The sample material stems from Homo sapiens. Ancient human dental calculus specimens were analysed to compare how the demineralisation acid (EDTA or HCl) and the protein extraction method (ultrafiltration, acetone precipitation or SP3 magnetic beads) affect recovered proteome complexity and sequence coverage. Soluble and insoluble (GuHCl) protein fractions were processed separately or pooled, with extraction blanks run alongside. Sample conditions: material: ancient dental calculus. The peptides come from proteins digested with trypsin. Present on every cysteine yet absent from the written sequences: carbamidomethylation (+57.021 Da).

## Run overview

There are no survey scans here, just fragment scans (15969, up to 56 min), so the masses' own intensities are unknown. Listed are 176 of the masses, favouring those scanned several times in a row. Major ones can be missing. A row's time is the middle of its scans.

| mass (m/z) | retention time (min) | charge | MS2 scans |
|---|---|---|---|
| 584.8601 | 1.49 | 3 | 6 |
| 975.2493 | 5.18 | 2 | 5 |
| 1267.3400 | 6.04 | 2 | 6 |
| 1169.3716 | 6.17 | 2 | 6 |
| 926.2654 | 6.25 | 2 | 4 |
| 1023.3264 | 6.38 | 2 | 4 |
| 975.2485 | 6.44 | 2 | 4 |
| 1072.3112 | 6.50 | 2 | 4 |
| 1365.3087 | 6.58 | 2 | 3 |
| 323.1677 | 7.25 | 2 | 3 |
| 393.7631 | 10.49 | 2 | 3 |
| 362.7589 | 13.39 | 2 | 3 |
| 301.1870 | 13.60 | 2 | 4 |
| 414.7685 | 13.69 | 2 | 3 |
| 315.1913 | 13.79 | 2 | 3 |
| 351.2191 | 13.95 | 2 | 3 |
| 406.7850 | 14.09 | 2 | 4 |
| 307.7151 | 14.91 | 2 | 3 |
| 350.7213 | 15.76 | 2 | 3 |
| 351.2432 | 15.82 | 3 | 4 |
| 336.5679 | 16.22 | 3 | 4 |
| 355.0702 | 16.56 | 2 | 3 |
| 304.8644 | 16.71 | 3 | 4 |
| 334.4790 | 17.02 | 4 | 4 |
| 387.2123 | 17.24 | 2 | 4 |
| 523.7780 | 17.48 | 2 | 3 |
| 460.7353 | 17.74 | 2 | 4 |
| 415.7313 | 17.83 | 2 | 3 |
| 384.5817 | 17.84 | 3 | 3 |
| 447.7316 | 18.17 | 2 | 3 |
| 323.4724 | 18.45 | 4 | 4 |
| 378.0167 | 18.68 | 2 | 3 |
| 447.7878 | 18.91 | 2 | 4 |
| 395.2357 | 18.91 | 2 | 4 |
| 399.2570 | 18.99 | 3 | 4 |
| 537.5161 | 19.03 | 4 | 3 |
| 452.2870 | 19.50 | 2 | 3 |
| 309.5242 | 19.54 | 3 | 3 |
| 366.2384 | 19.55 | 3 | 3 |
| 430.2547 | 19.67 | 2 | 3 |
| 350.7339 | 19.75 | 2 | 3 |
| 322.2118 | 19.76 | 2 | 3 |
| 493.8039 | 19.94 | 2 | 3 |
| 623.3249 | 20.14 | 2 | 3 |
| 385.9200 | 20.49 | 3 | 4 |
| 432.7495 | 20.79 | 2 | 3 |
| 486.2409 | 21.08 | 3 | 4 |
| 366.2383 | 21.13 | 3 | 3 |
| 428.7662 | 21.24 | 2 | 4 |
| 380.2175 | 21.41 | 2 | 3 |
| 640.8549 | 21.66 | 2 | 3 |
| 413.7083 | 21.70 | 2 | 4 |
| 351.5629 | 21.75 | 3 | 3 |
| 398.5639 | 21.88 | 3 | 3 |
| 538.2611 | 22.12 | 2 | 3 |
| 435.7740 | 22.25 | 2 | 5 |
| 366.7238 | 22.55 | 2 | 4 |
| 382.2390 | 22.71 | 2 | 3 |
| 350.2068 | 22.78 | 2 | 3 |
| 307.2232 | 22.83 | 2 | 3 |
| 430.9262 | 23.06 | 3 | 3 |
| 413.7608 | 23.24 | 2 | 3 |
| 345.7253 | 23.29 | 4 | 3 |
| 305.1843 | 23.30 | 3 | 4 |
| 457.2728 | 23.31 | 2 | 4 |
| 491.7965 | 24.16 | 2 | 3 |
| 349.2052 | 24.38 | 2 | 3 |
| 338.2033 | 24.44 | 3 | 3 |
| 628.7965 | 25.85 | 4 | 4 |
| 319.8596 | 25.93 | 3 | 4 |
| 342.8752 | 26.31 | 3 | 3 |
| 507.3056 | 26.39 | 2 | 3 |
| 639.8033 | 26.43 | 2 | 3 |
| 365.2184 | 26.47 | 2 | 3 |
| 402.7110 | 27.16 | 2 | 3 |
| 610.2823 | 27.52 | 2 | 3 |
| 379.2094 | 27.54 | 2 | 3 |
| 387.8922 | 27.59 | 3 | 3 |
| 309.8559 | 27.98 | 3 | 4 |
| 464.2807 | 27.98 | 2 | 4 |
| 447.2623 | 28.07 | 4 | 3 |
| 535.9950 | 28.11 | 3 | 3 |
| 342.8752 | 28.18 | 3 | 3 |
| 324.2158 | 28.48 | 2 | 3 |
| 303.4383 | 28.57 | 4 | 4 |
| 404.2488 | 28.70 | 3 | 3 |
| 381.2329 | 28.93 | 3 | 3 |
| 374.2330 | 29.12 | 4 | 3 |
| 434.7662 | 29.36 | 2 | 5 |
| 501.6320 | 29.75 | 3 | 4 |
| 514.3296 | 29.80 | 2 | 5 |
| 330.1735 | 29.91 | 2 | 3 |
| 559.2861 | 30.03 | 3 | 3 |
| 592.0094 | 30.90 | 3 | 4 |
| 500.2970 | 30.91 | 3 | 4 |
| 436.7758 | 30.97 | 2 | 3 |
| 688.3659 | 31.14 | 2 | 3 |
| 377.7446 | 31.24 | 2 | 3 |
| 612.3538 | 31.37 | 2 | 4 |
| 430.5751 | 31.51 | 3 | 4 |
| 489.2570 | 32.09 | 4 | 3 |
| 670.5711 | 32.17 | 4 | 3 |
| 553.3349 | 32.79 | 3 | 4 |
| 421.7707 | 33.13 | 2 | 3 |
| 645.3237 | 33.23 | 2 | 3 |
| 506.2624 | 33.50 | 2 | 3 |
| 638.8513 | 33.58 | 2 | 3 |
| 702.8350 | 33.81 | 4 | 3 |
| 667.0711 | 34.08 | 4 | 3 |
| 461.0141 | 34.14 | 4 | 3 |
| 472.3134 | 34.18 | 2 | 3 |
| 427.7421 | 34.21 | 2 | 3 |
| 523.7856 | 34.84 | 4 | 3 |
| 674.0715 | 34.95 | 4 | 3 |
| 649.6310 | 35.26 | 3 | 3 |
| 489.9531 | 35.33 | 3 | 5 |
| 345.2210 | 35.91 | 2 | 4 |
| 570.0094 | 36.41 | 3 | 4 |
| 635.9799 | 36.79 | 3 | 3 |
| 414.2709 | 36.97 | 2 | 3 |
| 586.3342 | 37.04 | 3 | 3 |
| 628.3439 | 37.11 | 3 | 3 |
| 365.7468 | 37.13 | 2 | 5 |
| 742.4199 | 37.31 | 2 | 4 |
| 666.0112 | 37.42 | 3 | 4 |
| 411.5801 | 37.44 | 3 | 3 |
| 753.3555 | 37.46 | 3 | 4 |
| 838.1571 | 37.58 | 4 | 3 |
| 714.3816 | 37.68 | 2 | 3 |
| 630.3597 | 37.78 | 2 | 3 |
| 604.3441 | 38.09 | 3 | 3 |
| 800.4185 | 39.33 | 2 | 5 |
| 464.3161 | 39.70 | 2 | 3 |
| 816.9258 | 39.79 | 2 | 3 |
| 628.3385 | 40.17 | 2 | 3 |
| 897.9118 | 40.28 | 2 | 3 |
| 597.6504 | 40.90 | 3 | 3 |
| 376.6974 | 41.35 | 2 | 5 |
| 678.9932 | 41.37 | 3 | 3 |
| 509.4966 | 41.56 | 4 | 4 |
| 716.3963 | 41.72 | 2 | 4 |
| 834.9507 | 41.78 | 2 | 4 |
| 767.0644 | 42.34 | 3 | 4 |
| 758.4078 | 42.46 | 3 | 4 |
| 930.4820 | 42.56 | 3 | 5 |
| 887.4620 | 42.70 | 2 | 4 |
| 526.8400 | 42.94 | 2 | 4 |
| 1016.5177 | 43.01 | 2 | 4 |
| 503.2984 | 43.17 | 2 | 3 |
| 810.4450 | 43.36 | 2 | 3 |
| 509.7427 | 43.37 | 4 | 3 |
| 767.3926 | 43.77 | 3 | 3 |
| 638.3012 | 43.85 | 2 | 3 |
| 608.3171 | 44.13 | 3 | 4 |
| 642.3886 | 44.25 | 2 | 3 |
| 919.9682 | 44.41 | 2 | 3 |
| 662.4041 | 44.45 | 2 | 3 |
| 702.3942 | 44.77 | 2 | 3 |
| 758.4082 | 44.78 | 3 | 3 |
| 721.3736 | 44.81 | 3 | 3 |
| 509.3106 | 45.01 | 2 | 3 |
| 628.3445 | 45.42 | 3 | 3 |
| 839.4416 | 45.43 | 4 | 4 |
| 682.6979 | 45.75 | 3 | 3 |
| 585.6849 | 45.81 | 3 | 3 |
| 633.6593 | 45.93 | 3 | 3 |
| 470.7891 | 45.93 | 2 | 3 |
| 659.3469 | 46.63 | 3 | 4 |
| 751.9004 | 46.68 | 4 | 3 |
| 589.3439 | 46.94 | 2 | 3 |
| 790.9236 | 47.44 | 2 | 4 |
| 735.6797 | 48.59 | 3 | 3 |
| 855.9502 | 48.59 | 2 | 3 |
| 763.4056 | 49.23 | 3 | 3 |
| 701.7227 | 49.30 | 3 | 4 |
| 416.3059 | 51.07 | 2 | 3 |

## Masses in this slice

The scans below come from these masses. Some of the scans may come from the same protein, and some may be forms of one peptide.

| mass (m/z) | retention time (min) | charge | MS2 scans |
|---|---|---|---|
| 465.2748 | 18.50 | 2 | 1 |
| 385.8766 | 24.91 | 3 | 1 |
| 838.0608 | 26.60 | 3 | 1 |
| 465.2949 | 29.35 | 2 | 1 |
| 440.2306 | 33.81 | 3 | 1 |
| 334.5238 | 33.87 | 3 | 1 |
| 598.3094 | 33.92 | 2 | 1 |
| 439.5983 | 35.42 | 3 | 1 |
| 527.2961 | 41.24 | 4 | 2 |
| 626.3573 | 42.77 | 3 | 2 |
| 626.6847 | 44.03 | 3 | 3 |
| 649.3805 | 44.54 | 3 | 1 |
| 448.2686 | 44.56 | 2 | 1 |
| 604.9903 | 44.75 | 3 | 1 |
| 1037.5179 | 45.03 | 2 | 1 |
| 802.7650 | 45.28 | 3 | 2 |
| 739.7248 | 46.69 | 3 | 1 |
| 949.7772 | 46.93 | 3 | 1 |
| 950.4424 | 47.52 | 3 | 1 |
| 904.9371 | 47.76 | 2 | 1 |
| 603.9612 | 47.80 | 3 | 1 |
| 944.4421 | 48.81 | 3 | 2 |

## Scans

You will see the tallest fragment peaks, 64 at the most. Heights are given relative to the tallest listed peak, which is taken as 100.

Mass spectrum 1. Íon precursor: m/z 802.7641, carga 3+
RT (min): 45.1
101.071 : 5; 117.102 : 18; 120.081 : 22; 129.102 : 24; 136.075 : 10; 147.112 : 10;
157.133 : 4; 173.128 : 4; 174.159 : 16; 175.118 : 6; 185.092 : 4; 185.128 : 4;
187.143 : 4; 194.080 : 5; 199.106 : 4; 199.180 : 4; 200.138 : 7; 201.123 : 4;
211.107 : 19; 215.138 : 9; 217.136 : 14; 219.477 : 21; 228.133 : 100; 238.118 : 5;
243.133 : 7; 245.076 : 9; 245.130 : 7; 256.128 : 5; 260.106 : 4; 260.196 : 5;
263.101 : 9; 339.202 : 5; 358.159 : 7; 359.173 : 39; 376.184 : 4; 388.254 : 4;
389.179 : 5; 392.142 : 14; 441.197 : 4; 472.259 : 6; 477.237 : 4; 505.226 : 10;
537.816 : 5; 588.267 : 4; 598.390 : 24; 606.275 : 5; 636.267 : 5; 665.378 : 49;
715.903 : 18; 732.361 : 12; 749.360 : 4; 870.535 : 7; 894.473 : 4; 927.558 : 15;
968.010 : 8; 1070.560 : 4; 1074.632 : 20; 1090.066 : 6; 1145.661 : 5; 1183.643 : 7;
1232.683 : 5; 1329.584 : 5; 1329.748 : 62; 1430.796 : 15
Top candidate: no confident match

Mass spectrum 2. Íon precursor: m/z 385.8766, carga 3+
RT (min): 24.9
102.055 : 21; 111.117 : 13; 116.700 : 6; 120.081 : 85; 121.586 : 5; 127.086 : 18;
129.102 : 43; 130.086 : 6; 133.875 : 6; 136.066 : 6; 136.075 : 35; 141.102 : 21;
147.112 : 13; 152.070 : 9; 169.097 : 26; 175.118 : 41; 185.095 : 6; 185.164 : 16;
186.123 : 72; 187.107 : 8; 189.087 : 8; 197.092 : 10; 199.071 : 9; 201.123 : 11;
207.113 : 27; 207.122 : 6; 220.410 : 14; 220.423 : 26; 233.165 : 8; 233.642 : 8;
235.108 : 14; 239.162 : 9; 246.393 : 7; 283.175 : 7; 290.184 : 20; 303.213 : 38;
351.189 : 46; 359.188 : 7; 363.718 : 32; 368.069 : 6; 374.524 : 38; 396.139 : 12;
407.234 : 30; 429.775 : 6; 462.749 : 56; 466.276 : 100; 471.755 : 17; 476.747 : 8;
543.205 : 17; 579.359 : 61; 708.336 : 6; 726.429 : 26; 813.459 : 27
Top candidate: no confident match

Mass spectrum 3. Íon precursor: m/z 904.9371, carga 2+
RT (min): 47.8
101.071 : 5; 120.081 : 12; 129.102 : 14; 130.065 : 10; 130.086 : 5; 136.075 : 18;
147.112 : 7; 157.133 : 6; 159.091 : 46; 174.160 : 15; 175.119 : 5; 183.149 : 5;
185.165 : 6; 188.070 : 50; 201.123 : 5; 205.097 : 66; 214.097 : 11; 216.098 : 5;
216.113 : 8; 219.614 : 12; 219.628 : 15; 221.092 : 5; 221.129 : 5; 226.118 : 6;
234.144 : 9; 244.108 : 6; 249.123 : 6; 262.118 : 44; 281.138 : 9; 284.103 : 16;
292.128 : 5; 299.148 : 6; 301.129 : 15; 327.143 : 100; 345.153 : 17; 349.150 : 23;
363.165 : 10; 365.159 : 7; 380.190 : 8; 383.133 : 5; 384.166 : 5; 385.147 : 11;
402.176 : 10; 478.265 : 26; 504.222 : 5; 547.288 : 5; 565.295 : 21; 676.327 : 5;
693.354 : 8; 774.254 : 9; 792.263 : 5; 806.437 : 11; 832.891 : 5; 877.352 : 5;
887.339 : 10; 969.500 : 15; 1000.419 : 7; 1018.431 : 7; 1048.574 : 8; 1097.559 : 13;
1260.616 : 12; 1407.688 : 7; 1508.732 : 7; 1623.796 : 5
Top candidate: WNTFYQYLQSPFSK
Confidence: 99%
Fragment assignments: 101.071 = imm. Q, 120.081 = imm. F, 129.102 = y1-H2O, 130.086 = y1-NH3, 136.075 = imm. Y, 147.112 = y1, 159.091 = imm. W, 234.144 = y2, 284.103 = b2-NH3, 301.129 = b2, 345.153 = int(NTF-H2O), 363.165 = int(NTF), 384.166 = b3-H2O, 385.147 = b3-NH3, 402.176 = b3, 478.265 = y4, 547.288 = y5-H2O, 565.295 = y5, 676.327 = y6-NH3, 693.354 = y6, 806.437 = y7, 969.500 = y8, 1097.559 = y9, 1260.616 = y10, 1407.688 = y11, 1508.732 = y12

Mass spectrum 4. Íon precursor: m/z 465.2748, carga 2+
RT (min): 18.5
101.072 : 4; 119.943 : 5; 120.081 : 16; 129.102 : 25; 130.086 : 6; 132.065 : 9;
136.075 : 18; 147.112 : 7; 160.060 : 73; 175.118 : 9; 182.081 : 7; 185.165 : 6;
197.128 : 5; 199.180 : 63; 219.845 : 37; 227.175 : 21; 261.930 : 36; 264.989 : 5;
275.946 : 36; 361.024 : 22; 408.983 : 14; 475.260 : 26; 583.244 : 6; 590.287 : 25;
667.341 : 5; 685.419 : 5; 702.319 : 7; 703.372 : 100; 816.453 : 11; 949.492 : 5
Top candidate: IILN(+0.98)QTAR
Confidence: 98%
Fragment assignments: 101.072 = imm. Q, 175.118 = y1, 199.180 = a2, 227.175 = b2, 475.260 = y4, 590.287 = y5, 703.372 = y6, 816.453 = y7

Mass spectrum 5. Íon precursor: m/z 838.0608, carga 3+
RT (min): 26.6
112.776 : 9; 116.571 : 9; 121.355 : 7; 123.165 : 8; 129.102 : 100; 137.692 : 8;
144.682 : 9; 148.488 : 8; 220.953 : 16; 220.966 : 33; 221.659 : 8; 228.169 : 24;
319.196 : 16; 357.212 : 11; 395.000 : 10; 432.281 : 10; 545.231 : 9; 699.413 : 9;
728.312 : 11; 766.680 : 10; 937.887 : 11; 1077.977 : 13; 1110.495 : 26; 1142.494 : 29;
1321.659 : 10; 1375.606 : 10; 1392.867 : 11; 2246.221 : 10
Top candidate: KVSFVDIMPHQ(+0.98)SDETSPPPEDR
Confidence: 50%
Other possibilities: KVSFVDIMPHQSDETSPPPEDR with an M+1 precursor, 10%; none of these, 40%
The 1 Da shift has two readings: isotope or deamidation.
Fragment assignments (first sequence): 228.169 = b2, 1142.494 = y10

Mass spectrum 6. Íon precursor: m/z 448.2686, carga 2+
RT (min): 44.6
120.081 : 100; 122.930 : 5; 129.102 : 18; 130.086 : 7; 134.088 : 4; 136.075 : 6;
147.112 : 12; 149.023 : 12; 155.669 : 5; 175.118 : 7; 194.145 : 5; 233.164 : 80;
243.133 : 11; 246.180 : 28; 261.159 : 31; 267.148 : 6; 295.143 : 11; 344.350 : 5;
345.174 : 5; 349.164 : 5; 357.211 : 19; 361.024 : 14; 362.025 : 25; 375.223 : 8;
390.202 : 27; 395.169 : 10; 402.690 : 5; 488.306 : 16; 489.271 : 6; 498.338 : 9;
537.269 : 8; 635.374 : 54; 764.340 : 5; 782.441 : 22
Top candidate: LFFLQ(+0.98)VK
Confidence: 90%
Other possibilities: LFFLDLK, 5%
The evidence is split between these peptides.
Fragment assignments (first sequence): 120.081 = imm. F, 129.102 = y1-H2O, 130.086 = y1-NH3, 147.112 = y1, 233.164 = a2, 243.133 = int(LQ(+0.98)), 246.180 = y2, 261.159 = b2, 267.148 = int(FF-CO), 295.143 = int(FF), 357.211 = y3-H2O, 375.223 = y3, 390.202 = int(FLQ(+0.98)), 488.306 = y4, 489.271 = int(FLQ(+0.98)V), 537.269 = int(FFLQ(+0.98)), 635.374 = y5, 782.441 = y6

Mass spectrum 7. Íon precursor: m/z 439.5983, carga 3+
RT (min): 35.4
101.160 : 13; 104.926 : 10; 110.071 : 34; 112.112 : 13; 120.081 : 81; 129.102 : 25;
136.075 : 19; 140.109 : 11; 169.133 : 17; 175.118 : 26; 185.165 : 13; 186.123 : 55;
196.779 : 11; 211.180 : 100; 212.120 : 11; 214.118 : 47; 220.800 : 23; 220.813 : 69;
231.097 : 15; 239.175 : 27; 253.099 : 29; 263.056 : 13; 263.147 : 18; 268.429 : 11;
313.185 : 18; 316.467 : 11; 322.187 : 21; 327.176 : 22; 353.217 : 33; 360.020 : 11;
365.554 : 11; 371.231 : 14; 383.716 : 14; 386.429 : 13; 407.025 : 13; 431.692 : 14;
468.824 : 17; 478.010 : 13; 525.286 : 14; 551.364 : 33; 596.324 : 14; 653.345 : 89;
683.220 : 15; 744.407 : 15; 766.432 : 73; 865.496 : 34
Top candidate: (+26.02)-LVNVVLGAHNVR
Confidence: 80%
Other possibilities: none of these, 20%
Fragment assignments: 110.071 = imm. H, 112.112 = a1, 175.118 = y1, 186.123 = int(VN-CO), 211.180 = a2, 214.118 = int(VN), 239.175 = b2, 263.147 = y4²⁺, 313.185 = int(VNV), 327.176 = y6²⁺, 353.217 = b3, 383.716 = y7²⁺, 525.286 = y4, 596.324 = y5, 653.345 = y6, 766.432 = y7, 865.496 = y8

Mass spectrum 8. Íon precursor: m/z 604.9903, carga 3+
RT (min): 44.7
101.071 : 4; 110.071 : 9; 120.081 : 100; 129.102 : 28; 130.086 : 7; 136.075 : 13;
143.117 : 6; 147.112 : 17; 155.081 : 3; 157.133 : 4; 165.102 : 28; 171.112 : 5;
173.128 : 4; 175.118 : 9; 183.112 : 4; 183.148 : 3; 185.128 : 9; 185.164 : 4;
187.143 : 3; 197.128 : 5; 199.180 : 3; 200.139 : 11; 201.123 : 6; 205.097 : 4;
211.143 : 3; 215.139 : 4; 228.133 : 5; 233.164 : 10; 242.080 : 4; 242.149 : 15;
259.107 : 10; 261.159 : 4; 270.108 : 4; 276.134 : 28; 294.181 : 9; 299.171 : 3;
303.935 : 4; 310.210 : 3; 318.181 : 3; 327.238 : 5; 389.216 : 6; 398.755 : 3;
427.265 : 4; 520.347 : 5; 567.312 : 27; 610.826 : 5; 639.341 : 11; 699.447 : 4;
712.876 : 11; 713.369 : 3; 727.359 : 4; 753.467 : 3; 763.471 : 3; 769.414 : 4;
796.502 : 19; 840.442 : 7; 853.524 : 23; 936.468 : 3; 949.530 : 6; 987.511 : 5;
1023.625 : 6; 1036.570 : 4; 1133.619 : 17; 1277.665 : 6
Top candidate: FQLFGSPSGQ(+0.98)KDLLFK
Confidence: 95%
Fragment assignments: 101.071 = imm. Q, 120.081 = imm. F, 129.102 = y1-H2O, 130.086 = y1-NH3, 147.112 = y1, 205.097 = int(FG), 233.164 = int(LF-CO), 242.149 = int(QL), 259.107 = b2-NH3, 261.159 = int(LF), 276.134 = b2, 294.181 = y2, 318.181 = int(LFG), 389.216 = b3, 520.347 = y4, 567.312 = y10²⁺, 610.826 = y11²⁺, 639.341 = y12²⁺, 712.876 = y13²⁺, 763.471 = y6, 769.414 = y14²⁺, 949.530 = y8, 1036.570 = y9, 1133.619 = y10, 1277.665 = y12

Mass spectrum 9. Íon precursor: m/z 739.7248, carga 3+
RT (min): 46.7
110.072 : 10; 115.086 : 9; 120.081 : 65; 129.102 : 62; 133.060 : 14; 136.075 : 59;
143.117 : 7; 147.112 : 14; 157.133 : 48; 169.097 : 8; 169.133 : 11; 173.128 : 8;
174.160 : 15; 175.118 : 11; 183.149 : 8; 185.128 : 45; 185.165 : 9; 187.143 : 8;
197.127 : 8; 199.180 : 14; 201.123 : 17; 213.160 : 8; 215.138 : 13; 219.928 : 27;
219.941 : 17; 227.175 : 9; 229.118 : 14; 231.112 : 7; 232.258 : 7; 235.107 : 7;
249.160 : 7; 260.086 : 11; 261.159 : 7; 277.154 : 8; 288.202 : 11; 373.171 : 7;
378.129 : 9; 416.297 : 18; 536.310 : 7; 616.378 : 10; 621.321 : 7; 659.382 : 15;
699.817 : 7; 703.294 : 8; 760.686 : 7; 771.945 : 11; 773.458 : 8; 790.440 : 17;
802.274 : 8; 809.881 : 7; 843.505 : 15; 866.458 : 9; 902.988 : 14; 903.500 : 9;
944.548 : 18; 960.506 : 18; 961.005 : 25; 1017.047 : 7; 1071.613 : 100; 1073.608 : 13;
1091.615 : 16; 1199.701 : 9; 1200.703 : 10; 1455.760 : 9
Top candidate: IDSGLYLGSGYFTAIQN(+0.98)LRK
Confidence: 80%
Other possibilities: IDSGLYLGSGYFTAIQ(+0.98)NLRK, 20%
Too few site-determining ions to place the modification firmly.
Fragment assignments (first sequence): 120.081 = imm. F, 129.102 = y1-H2O, 136.075 = imm. Y, 147.112 = y1, 201.123 = a2, 229.118 = b2, 260.086 = int(DSG), 373.171 = b4, 416.297 = y3, 659.382 = y5, 843.505 = y7, 866.458 = y15²⁺, 944.548 = y8, 1073.608 = y9-H2O, 1091.615 = y9, 1455.760 = y13

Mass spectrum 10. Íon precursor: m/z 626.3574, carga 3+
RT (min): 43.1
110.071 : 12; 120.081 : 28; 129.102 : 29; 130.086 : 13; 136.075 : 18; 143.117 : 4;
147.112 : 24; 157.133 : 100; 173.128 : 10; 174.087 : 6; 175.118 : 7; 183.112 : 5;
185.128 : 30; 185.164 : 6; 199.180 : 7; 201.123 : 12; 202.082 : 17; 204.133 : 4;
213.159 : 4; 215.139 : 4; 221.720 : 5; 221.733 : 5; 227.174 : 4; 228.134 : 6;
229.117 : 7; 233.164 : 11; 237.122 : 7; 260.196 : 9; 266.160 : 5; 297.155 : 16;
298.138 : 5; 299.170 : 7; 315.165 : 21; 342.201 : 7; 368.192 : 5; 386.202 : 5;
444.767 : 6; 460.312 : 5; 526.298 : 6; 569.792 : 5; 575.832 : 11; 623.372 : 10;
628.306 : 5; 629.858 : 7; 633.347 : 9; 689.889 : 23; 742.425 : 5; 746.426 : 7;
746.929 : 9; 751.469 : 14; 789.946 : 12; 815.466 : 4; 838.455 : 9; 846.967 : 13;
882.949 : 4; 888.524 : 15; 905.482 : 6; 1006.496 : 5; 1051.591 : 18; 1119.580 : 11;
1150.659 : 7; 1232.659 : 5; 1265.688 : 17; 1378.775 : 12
Top candidate: ALNSIIDVYHKYSLIK
Confidence: 99%
Fragment assignments: 110.071 = imm. H, 129.102 = y1-H2O, 130.086 = y1-NH3, 136.075 = imm. Y, 147.112 = y1, 157.133 = a2, 173.128 = int(SI-CO), 174.087 = int(NS-CO), 183.112 = int(SI-H2O), 185.128 = b2, 199.180 = int(II-CO), 201.123 = int(SI), 202.082 = int(NS), 227.174 = int(II), 228.134 = int(LN), 229.117 = int(ID), 260.196 = y2, 266.160 = int(HK), 297.155 = int(LNS-H2O), 299.170 = b3, 315.165 = int(LNS), 342.201 = int(IID), 368.192 = b4-H2O, 386.202 = b4, 444.767 = y7²⁺, 460.312 = y4, 526.298 = y8²⁺, 575.832 = y9²⁺, 623.372 = y5, 633.347 = y10²⁺, 689.889 = y11²⁺, 746.426 = y12²⁺, 746.929 = y12²⁺ isotope, 751.469 = y6, 789.946 = y13²⁺, 838.455 = y14-NH3²⁺, 846.967 = y14²⁺, 888.524 = y7, 1051.591 = y8, 1150.659 = y9, 1265.688 = y10, 1378.775 = y11

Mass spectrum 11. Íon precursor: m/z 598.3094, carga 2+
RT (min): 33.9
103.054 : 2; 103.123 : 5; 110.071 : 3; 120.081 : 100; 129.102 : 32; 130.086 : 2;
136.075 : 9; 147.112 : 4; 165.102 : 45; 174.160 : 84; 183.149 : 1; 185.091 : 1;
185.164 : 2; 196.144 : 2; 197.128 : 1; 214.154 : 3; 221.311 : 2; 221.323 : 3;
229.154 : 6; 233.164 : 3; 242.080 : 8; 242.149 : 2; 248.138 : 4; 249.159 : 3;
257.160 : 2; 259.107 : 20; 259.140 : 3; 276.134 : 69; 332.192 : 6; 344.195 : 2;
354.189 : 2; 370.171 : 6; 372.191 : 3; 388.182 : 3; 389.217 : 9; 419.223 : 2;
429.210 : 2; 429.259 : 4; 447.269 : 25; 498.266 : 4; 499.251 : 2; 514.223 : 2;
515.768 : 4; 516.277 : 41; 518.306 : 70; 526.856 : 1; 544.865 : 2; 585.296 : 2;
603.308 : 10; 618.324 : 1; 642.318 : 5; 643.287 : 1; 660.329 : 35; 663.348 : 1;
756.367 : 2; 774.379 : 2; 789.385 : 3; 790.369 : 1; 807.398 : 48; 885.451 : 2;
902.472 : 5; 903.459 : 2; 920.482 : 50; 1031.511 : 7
Relative to scan 8, this peptide measures about 617.34 Da lighter. Shared peaks include scan 8's b2, b3 and y1. Moved by the same mass: that scan's y8 to 332.192 (y3 here), y9 to 419.223 (y4 here), y10 to 516.277 (y5 here), y12 to 660.329 (y7 here).
Top candidate: FQLFGSPSGQK
Confidence: 99%
Fragment assignments: 120.081 = imm. F, 129.102 = y1-H2O, 130.086 = y1-NH3, 147.112 = y1, 185.091 = int(SP), 214.154 = int(QL-CO), 242.149 = int(QL), 248.138 = a2, 257.160 = y2-H2O, 259.107 = b2-NH3, 276.134 = b2, 332.192 = y3, 370.171 = int(PSGQ), 372.191 = b3-NH3, 389.217 = b3, 419.223 = y4, 498.266 = y5-H2O, 499.251 = y5-NH3, 515.768 = y10-H2O²⁺, 516.277 = y5, 585.296 = y6-H2O, 603.308 = y6, 642.318 = y7-H2O, 660.329 = y7, 789.385 = y8-H2O, 790.369 = y8-NH3, 807.398 = y8, 902.472 = y9-H2O, 903.459 = y9-NH3, 920.482 = y9

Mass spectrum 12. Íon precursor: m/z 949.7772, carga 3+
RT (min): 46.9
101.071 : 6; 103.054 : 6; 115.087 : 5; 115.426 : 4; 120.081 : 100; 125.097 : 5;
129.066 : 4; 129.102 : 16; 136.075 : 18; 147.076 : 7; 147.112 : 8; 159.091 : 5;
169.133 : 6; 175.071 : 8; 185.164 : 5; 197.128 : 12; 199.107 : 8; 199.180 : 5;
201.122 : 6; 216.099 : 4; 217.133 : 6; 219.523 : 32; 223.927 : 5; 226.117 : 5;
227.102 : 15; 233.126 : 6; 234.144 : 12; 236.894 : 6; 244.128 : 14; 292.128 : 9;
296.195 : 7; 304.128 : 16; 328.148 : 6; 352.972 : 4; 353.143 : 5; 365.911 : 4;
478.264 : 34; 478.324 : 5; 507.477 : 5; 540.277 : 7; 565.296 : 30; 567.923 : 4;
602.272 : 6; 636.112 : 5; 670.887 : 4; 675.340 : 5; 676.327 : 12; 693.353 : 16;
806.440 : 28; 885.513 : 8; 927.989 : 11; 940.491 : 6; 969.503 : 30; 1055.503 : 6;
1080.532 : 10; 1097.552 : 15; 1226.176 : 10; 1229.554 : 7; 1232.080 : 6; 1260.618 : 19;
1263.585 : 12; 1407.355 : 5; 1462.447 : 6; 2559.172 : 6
Top candidate: SSFPETM(+15.99)NKWNTFYQYLQSPFSK with an M+1 precursor
Confidence: 40%
Other possibilities: SSFPETM(+15.99)NKWN(+0.98)TFYQYLQSPFSK, 20%; SSFPETM(+15.99)N(+0.98)KWNTFYQYLQSPFSK, 15%; SSFP(+15.99)ETMNKWNTFYQYLQSPFSK with an M+1 precursor, 10%; none of these, 15%
Fragment assignments (first sequence): 101.071 = imm. Q, 120.081 = imm. F, 129.102 = y1-H2O, 136.075 = imm. Y, 147.076 = a2, 147.112 = y1, 159.091 = imm. W, 175.071 = b2, 199.107 = int(PE-CO), 216.099 = int(NT), 227.102 = int(PE), 234.144 = y2, 292.128 = int(YQ), 304.128 = b3-H2O, 328.148 = int(PET), 478.264 = y4, 540.277 = y9-H2O²⁺, 565.296 = y5, 675.340 = y6-H2O, 676.327 = y6-NH3, 693.353 = y6, 806.440 = y7, 969.503 = y8, 1080.532 = y9-NH3, 1097.552 = y9, 1260.618 = y10

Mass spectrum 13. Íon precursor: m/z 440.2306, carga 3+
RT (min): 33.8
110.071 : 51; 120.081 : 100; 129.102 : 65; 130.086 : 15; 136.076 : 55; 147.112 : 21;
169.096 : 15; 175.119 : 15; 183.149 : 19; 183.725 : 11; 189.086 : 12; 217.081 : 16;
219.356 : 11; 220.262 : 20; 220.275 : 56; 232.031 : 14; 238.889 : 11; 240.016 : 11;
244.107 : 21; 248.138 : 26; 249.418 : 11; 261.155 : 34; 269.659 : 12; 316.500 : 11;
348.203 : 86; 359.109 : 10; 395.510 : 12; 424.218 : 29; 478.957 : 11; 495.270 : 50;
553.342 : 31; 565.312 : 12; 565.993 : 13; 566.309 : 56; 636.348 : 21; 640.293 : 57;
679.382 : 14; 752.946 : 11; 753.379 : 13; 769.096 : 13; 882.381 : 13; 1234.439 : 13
Top candidate: (+26.02)-ALHFAISEYNK
Confidence: 85%
Other possibilities: none of these, 15%
Fragment assignments: 110.071 = imm. H, 120.081 = imm. F, 129.102 = y1-H2O, 130.086 = y1-NH3, 136.076 = imm. Y, 147.112 = y1, 183.149 = a2, 189.086 = int(SE-CO), 217.081 = int(SE), 248.138 = b4²⁺, 261.155 = y2, 348.203 = b3, 424.218 = y3, 495.270 = b4, 566.309 = b5, 640.293 = y5, 753.379 = y6

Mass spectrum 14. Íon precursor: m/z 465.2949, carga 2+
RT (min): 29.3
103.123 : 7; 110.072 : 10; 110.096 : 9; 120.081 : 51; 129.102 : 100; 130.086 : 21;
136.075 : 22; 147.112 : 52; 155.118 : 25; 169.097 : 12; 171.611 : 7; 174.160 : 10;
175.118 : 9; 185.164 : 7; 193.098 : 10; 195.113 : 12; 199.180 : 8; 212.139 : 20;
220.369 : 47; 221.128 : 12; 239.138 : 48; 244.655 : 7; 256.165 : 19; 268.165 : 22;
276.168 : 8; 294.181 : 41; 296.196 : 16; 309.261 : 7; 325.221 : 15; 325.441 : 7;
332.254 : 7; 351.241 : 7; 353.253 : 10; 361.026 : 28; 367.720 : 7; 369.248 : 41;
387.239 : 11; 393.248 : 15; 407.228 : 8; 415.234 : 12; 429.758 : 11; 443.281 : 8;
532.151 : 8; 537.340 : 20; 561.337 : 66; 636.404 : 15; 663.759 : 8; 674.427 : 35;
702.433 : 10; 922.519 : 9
Top candidate: (+26.02)-TKIPAVFK
Confidence: 85%
Other possibilities: none of these, 15%
Fragment assignments: 120.081 = imm. F, 129.102 = y1-H2O, 130.086 = y1-NH3, 147.112 = y1, 169.097 = int(PA), 239.138 = b2-NH3, 256.165 = b2, 268.165 = int(PAV), 276.168 = y2-H2O, 294.181 = y2, 351.241 = b3-H2O, 369.248 = b3, 393.248 = y3, 415.234 = int(PAVF), 537.340 = b5, 561.337 = y5, 636.404 = b6, 674.427 = y6

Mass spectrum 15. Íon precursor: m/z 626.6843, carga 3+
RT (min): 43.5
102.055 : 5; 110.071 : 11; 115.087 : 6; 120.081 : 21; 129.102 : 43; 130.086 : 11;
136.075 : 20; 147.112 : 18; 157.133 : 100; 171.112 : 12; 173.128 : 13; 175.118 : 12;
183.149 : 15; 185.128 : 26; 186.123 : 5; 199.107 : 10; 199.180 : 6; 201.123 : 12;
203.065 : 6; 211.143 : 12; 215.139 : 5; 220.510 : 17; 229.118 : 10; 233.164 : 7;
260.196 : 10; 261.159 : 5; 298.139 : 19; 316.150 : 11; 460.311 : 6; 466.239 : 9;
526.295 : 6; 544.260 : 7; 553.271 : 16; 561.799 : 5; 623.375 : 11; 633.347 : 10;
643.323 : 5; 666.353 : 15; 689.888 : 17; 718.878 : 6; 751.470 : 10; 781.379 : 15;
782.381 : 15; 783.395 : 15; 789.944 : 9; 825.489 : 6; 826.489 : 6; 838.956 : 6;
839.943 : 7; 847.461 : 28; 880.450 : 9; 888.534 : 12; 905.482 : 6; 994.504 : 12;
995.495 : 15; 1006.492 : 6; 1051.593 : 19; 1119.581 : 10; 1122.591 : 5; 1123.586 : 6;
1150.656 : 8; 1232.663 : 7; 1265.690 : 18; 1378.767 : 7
Relative to scan 10, the neutral mass is about 0.98 Da heavier. The peaks in common include that scan's y8, y8²⁺, y9, y10, y10²⁺, y11, y11²⁺ and y13²⁺. Moved by the same mass, divided by the ion's charge: scan 10's y14²⁺ to 847.461.
Top candidate: ALN(+0.98)SIIDVYHKYSLIK
Confidence: 99%
Fragment assignments: 110.071 = imm. H, 129.102 = y1-H2O, 130.086 = y1-NH3, 136.075 = imm. Y, 147.112 = y1, 157.133 = a2, 173.128 = int(SI-CO), 185.128 = b2, 201.123 = int(SI), 203.065 = int(N(+0.98)S), 229.118 = int(LN(+0.98)), 260.196 = y2, 298.139 = int(LN(+0.98)S-H2O), 316.150 = int(LN(+0.98)S), 460.311 = y4, 526.295 = y8²⁺, 623.375 = y5, 633.347 = y10²⁺, 689.888 = y11²⁺, 751.470 = y6, 789.944 = y13²⁺, 838.956 = y14-NH3²⁺, 847.461 = y14²⁺, 888.534 = y7, 1051.593 = y8, 1150.656 = y9, 1265.690 = y10, 1378.767 = y11

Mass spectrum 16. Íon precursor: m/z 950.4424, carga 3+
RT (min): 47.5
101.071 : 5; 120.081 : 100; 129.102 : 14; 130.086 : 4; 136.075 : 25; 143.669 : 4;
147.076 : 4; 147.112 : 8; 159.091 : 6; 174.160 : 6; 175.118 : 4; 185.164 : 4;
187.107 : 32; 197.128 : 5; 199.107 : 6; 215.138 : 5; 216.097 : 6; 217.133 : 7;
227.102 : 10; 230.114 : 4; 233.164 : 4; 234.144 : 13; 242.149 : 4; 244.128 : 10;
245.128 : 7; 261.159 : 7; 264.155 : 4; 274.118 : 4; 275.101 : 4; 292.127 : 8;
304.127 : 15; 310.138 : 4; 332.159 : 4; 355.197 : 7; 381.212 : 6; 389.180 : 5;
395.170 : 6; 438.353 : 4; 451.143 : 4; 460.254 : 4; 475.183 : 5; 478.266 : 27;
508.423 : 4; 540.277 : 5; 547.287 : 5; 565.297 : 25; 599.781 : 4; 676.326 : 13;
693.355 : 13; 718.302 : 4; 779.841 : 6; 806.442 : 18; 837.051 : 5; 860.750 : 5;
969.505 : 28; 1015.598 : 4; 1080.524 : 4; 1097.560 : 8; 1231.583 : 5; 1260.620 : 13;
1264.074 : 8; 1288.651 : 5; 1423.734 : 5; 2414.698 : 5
Top candidate: SSFPETM(+15.99)NKWN(+0.98)TFYQYLQSPFSK with an M+2 precursor
Confidence: 40%
Other possibilities: SSFPETM(+15.99)N(+0.98)KWNTFYQYLQSPFSK with an M+2 precursor, 30%; SSFPETM(+15.99)NKWNTFYQYLQSPFSK with an M+3 precursor, 15%; none of these, 15%
The 1 Da shift has two readings: isotope or deamidation.
Fragment assignments (first sequence): 101.071 = imm. Q, 120.081 = imm. F, 129.102 = y1-H2O, 130.086 = y1-NH3, 136.075 = imm. Y, 147.076 = a2, 147.112 = y1, 159.091 = imm. W, 199.107 = int(PE-CO), 216.097 = int(QS), 217.133 = int(FP-CO), 227.102 = int(PE), 234.144 = y2, 242.149 = int(LQ), 245.128 = int(FP), 292.127 = int(YQ), 304.127 = b3-H2O, 332.159 = int(SFP), 381.212 = y3, 460.254 = y4-H2O, 475.183 = int(PETM(+15.99)), 478.266 = y4, 540.277 = y9-H2O²⁺, 547.287 = y5-H2O, 565.297 = y5, 676.326 = y6-NH3, 693.355 = y6, 806.442 = y7, 969.505 = y8, 1080.524 = y9-NH3, 1097.560 = y9, 1260.620 = y10

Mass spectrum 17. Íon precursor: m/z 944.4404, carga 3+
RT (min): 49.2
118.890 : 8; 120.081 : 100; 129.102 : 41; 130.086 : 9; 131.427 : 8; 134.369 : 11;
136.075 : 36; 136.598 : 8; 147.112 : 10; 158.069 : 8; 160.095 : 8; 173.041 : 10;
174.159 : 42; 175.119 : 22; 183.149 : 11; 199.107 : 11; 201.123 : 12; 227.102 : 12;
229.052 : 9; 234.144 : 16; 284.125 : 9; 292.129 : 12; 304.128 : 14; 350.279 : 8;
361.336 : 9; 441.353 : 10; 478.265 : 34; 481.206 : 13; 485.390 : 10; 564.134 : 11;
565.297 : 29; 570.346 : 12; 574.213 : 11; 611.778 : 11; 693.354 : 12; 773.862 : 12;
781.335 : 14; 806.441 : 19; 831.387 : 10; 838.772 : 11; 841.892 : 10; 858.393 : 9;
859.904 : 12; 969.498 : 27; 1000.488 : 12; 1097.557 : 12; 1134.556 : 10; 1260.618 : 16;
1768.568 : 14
Top candidate: SSFPETMNKWN(+0.98)TFYQYLQSPFSK
Confidence: 45%
Other possibilities: SSFPETMN(+0.98)KWNTFYQYLQSPFSK, 40%; none of these, 15%
Fragment assignments (first sequence): 120.081 = imm. F, 129.102 = y1-H2O, 130.086 = y1-NH3, 136.075 = imm. Y, 147.112 = y1, 199.107 = int(PE-CO), 227.102 = int(PE), 234.144 = y2, 292.129 = int(YQ), 304.128 = b3-H2O, 478.265 = y4, 565.297 = y5, 693.354 = y6, 806.441 = y7, 969.498 = y8, 1097.557 = y9, 1260.618 = y10

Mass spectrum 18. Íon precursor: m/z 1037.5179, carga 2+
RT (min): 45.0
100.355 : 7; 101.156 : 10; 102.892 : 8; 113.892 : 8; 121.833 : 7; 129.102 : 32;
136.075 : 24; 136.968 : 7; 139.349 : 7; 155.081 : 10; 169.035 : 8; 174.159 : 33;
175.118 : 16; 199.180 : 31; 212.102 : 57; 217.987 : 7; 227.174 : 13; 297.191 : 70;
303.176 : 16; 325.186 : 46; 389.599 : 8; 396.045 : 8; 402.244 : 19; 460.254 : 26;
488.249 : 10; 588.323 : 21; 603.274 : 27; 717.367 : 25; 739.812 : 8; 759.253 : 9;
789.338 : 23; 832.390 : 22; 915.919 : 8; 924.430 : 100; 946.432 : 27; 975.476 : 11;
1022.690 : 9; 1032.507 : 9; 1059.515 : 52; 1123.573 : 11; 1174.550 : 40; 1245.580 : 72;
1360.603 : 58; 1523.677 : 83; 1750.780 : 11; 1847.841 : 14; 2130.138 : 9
Top candidate: IIPGGIYDADLNDEWVQR
Confidence: 99%
Fragment assignments: 136.075 = imm. Y, 155.081 = int(PG), 175.118 = y1, 199.180 = a2, 212.102 = int(PGG), 227.174 = b2, 303.176 = y2, 325.186 = int(IPGG), 402.244 = y3, 488.249 = int(PGGIY), 588.323 = y4, 603.274 = int(PGGIYD), 717.367 = y5, 832.390 = y6, 915.919 = y16-NH3²⁺, 924.430 = y16²⁺, 946.432 = y7, 1059.515 = y8, 1174.550 = y9, 1245.580 = y10, 1360.603 = y11, 1523.677 = y12, 1750.780 = y15, 1847.841 = y16

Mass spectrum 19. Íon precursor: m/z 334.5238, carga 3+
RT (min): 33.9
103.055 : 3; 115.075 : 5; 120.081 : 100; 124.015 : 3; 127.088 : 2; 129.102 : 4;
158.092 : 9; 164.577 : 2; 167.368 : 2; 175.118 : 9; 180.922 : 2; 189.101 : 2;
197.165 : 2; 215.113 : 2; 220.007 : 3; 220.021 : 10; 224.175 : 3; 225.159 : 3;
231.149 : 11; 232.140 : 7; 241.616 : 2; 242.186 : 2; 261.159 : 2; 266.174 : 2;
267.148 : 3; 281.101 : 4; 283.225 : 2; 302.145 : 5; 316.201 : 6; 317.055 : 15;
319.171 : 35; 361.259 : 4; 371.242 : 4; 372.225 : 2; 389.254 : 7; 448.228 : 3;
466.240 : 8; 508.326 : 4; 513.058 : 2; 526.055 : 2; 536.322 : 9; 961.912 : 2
Top candidate: KLFFFSGR
Confidence: 99%
Fragment assignments: 120.081 = imm. F, 158.092 = y1-NH3, 175.118 = y1, 215.113 = y2-NH3, 224.175 = b2-H2O, 225.159 = b2-NH3, 232.140 = y2, 242.186 = b2, 261.159 = int(LF), 302.145 = y3-NH3, 319.171 = y3, 361.259 = a3, 371.242 = b3-H2O, 372.225 = b3-NH3, 389.254 = b3, 448.228 = y4-H2O, 466.240 = y4, 508.326 = a4, 536.322 = b4

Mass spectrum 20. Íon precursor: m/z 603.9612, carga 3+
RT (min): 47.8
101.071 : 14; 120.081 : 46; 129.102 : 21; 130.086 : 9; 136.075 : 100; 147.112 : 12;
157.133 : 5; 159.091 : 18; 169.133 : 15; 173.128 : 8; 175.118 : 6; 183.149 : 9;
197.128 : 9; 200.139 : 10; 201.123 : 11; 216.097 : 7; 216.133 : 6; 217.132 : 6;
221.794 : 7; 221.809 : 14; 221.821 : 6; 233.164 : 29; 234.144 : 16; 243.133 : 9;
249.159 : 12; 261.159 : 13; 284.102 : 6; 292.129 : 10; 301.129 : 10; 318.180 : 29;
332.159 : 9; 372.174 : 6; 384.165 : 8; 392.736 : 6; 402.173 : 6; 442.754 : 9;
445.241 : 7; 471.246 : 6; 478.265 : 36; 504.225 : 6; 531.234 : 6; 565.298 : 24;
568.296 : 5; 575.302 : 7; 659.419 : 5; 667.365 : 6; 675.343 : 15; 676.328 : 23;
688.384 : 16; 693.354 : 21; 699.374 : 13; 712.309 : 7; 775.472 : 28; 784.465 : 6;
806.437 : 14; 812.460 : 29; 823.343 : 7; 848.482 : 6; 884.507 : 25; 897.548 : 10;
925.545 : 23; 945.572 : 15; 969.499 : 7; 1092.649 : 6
Top candidate: WNTFYQYLQSPFSK with an M+1 precursor
Confidence: 99%
Fragment assignments: 101.071 = imm. Q, 120.081 = imm. F, 129.102 = y1-H2O, 130.086 = y1-NH3, 136.075 = imm. Y, 147.112 = y1, 159.091 = imm. W, 216.097 = int(NT), 216.133 = y2-H2O, 234.144 = y2, 284.102 = b2-NH3, 292.129 = int(YQ), 301.129 = b2, 332.159 = int(SPF), 384.165 = b3-H2O, 402.173 = b3, 478.265 = y4, 531.234 = b4-H2O, 565.298 = y5, 675.343 = y6-H2O, 676.328 = y6-NH3, 693.354 = y6, 712.309 = b5, 806.437 = y7, 823.343 = b6-NH3, 969.499 = y8

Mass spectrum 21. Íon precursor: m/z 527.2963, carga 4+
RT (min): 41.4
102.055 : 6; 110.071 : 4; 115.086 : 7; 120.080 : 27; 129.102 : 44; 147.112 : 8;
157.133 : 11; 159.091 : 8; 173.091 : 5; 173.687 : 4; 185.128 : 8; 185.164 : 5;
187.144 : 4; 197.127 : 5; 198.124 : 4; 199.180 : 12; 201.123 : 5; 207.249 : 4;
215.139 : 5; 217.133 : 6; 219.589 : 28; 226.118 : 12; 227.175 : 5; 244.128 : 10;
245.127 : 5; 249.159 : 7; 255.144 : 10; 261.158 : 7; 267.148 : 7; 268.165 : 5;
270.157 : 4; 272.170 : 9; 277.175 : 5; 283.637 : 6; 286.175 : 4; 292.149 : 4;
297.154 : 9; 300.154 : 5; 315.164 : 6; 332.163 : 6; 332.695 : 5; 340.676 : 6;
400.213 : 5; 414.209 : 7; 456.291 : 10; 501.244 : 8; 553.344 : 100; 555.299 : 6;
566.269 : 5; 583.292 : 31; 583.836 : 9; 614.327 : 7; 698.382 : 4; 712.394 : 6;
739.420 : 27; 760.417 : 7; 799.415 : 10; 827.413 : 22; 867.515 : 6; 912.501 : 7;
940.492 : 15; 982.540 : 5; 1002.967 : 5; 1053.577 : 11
Top candidate: GSRPQGPFLIADKWPALPR
Confidence: 99%
Fragment assignments: 120.080 = imm. F, 157.133 = int(IA-CO), 159.091 = imm. W, 185.128 = int(IA), 198.124 = int(PQ-CO), 199.180 = int(LI-CO), 217.133 = int(PF-CO), 226.118 = int(PQ), 227.175 = int(LI), 244.128 = int(DK), 245.127 = int(PF), 255.144 = y2-NH3, 261.158 = int(FL), 272.170 = y2, 277.175 = y5²⁺, 283.637 = b6-NH3²⁺, 292.149 = b6²⁺, 300.154 = int(IAD), 315.164 = int(ADK), 332.163 = b7-NH3²⁺, 340.676 = b7²⁺, 414.209 = b8²⁺, 456.291 = y4, 501.244 = int(ADKW), 553.344 = y5, 555.299 = a6, 566.269 = b6-NH3, 583.292 = b6, 583.836 = y10²⁺, 739.420 = y6, 799.415 = a8, 827.413 = b8, 867.515 = y7, 912.501 = a9, 940.492 = b9, 982.540 = y8, 1053.577 = b10

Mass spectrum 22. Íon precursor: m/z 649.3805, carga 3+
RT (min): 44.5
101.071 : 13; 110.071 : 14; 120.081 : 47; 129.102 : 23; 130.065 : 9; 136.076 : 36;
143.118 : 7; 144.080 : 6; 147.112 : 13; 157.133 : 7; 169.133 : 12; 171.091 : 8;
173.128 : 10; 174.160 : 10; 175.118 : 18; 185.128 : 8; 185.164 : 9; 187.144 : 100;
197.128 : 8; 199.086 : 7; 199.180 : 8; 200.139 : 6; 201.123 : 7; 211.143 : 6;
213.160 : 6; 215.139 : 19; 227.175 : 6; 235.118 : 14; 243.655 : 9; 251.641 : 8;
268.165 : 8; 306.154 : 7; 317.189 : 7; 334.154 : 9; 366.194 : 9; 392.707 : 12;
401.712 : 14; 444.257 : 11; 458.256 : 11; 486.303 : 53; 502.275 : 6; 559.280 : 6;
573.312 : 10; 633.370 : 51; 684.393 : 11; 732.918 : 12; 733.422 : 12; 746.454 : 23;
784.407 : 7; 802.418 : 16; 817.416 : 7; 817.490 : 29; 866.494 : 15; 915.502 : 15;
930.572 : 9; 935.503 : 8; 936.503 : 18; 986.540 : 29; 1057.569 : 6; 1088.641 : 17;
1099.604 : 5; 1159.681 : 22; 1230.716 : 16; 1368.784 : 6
Top candidate: unidentified

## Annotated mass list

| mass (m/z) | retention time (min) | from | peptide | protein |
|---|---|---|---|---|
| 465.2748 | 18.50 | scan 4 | IILN(+0.98)QTAR | LEG1 |
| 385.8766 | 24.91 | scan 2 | not assigned | - |
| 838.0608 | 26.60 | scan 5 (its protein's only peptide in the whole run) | KVSFVDIMPHQ(+0.98)SDETSPPPEDR (uncertain) | RPGRIP1L, if the peptide is right (rests on one peptide) |
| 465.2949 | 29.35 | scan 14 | (+26.02)-TKIPAVFK | LGB of Bos taurus, a contaminant |
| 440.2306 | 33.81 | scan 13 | (+26.02)-ALHFAISEYNK | CST4 (or a close relative) |
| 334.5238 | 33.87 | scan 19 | KLFFFSGR | MMP9 |
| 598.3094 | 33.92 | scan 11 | FQLFGSPSGQK | LTF |
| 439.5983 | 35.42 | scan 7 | (+26.02)-LVNVVLGAHNVR (uncertain) | PRTN3, if the peptide is right |
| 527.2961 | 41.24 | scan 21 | GSRPQGPFLIADKWPALPR | MMP9 |
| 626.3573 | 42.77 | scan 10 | ALNSIIDVYHKYSLIK | S100A8 |
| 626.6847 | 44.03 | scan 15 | ALN(+0.98)SIIDVYHKYSLIK | S100A8 |
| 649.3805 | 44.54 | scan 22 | not assigned | - |
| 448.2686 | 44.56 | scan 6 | LFFLQ(+0.98)VK | MSN (or a close relative) |
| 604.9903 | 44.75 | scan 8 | FQLFGSPSGQ(+0.98)KDLLFK | LTF |
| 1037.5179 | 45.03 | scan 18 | IIPGGIYDADLNDEWVQR | CST4 |
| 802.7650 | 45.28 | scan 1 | not assigned | - |
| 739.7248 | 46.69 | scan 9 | IDSGLYLGSGYFTAIQN(+0.98)LRK (site uncertain) | LTF |
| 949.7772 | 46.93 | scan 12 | SSFPETM(+15.99)NKWNTFYQYLQSPFSK with an M+1 precursor (modification uncertain) | LEG1 |
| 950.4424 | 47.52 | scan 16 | SSFPETM(+15.99)NKWN(+0.98)TFYQYLQSPFSK with an M+2 precursor (uncertain) | LEG1 |
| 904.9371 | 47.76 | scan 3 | WNTFYQYLQSPFSK | LEG1 |
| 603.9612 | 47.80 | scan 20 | WNTFYQYLQSPFSK with an M+1 precursor | LEG1 |
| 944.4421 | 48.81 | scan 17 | SSFPETMNKWN(+0.98)TFYQYLQSPFSK (uncertain) | LEG1 |

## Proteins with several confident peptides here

- Scans 3, 4, 12, 16, 17 and 20: 3 peptides of Protein LEG1 homolog (LEG1, Q6P5S2). These scans cover residues 66-73 and 177-199 of its 330 residues.
- Scans 8, 9 and 11: 3 peptides of Lactotransferrin (LTF, P02788). These scans cover residues 305-320 and 333-352 of its 710 residues.
- Scans 13 and 18: 2 peptides of Cystatin-S (CST4, P01036). These scans cover residues 29-57 of its 141 residues. 1 of the peptides could also come from a close relative.
- Scans 19 and 21: 2 peptides of Matrix metalloproteinase-9 (MMP9, P14780). These scans cover residues 547-565 and 578-585 of its 707 residues.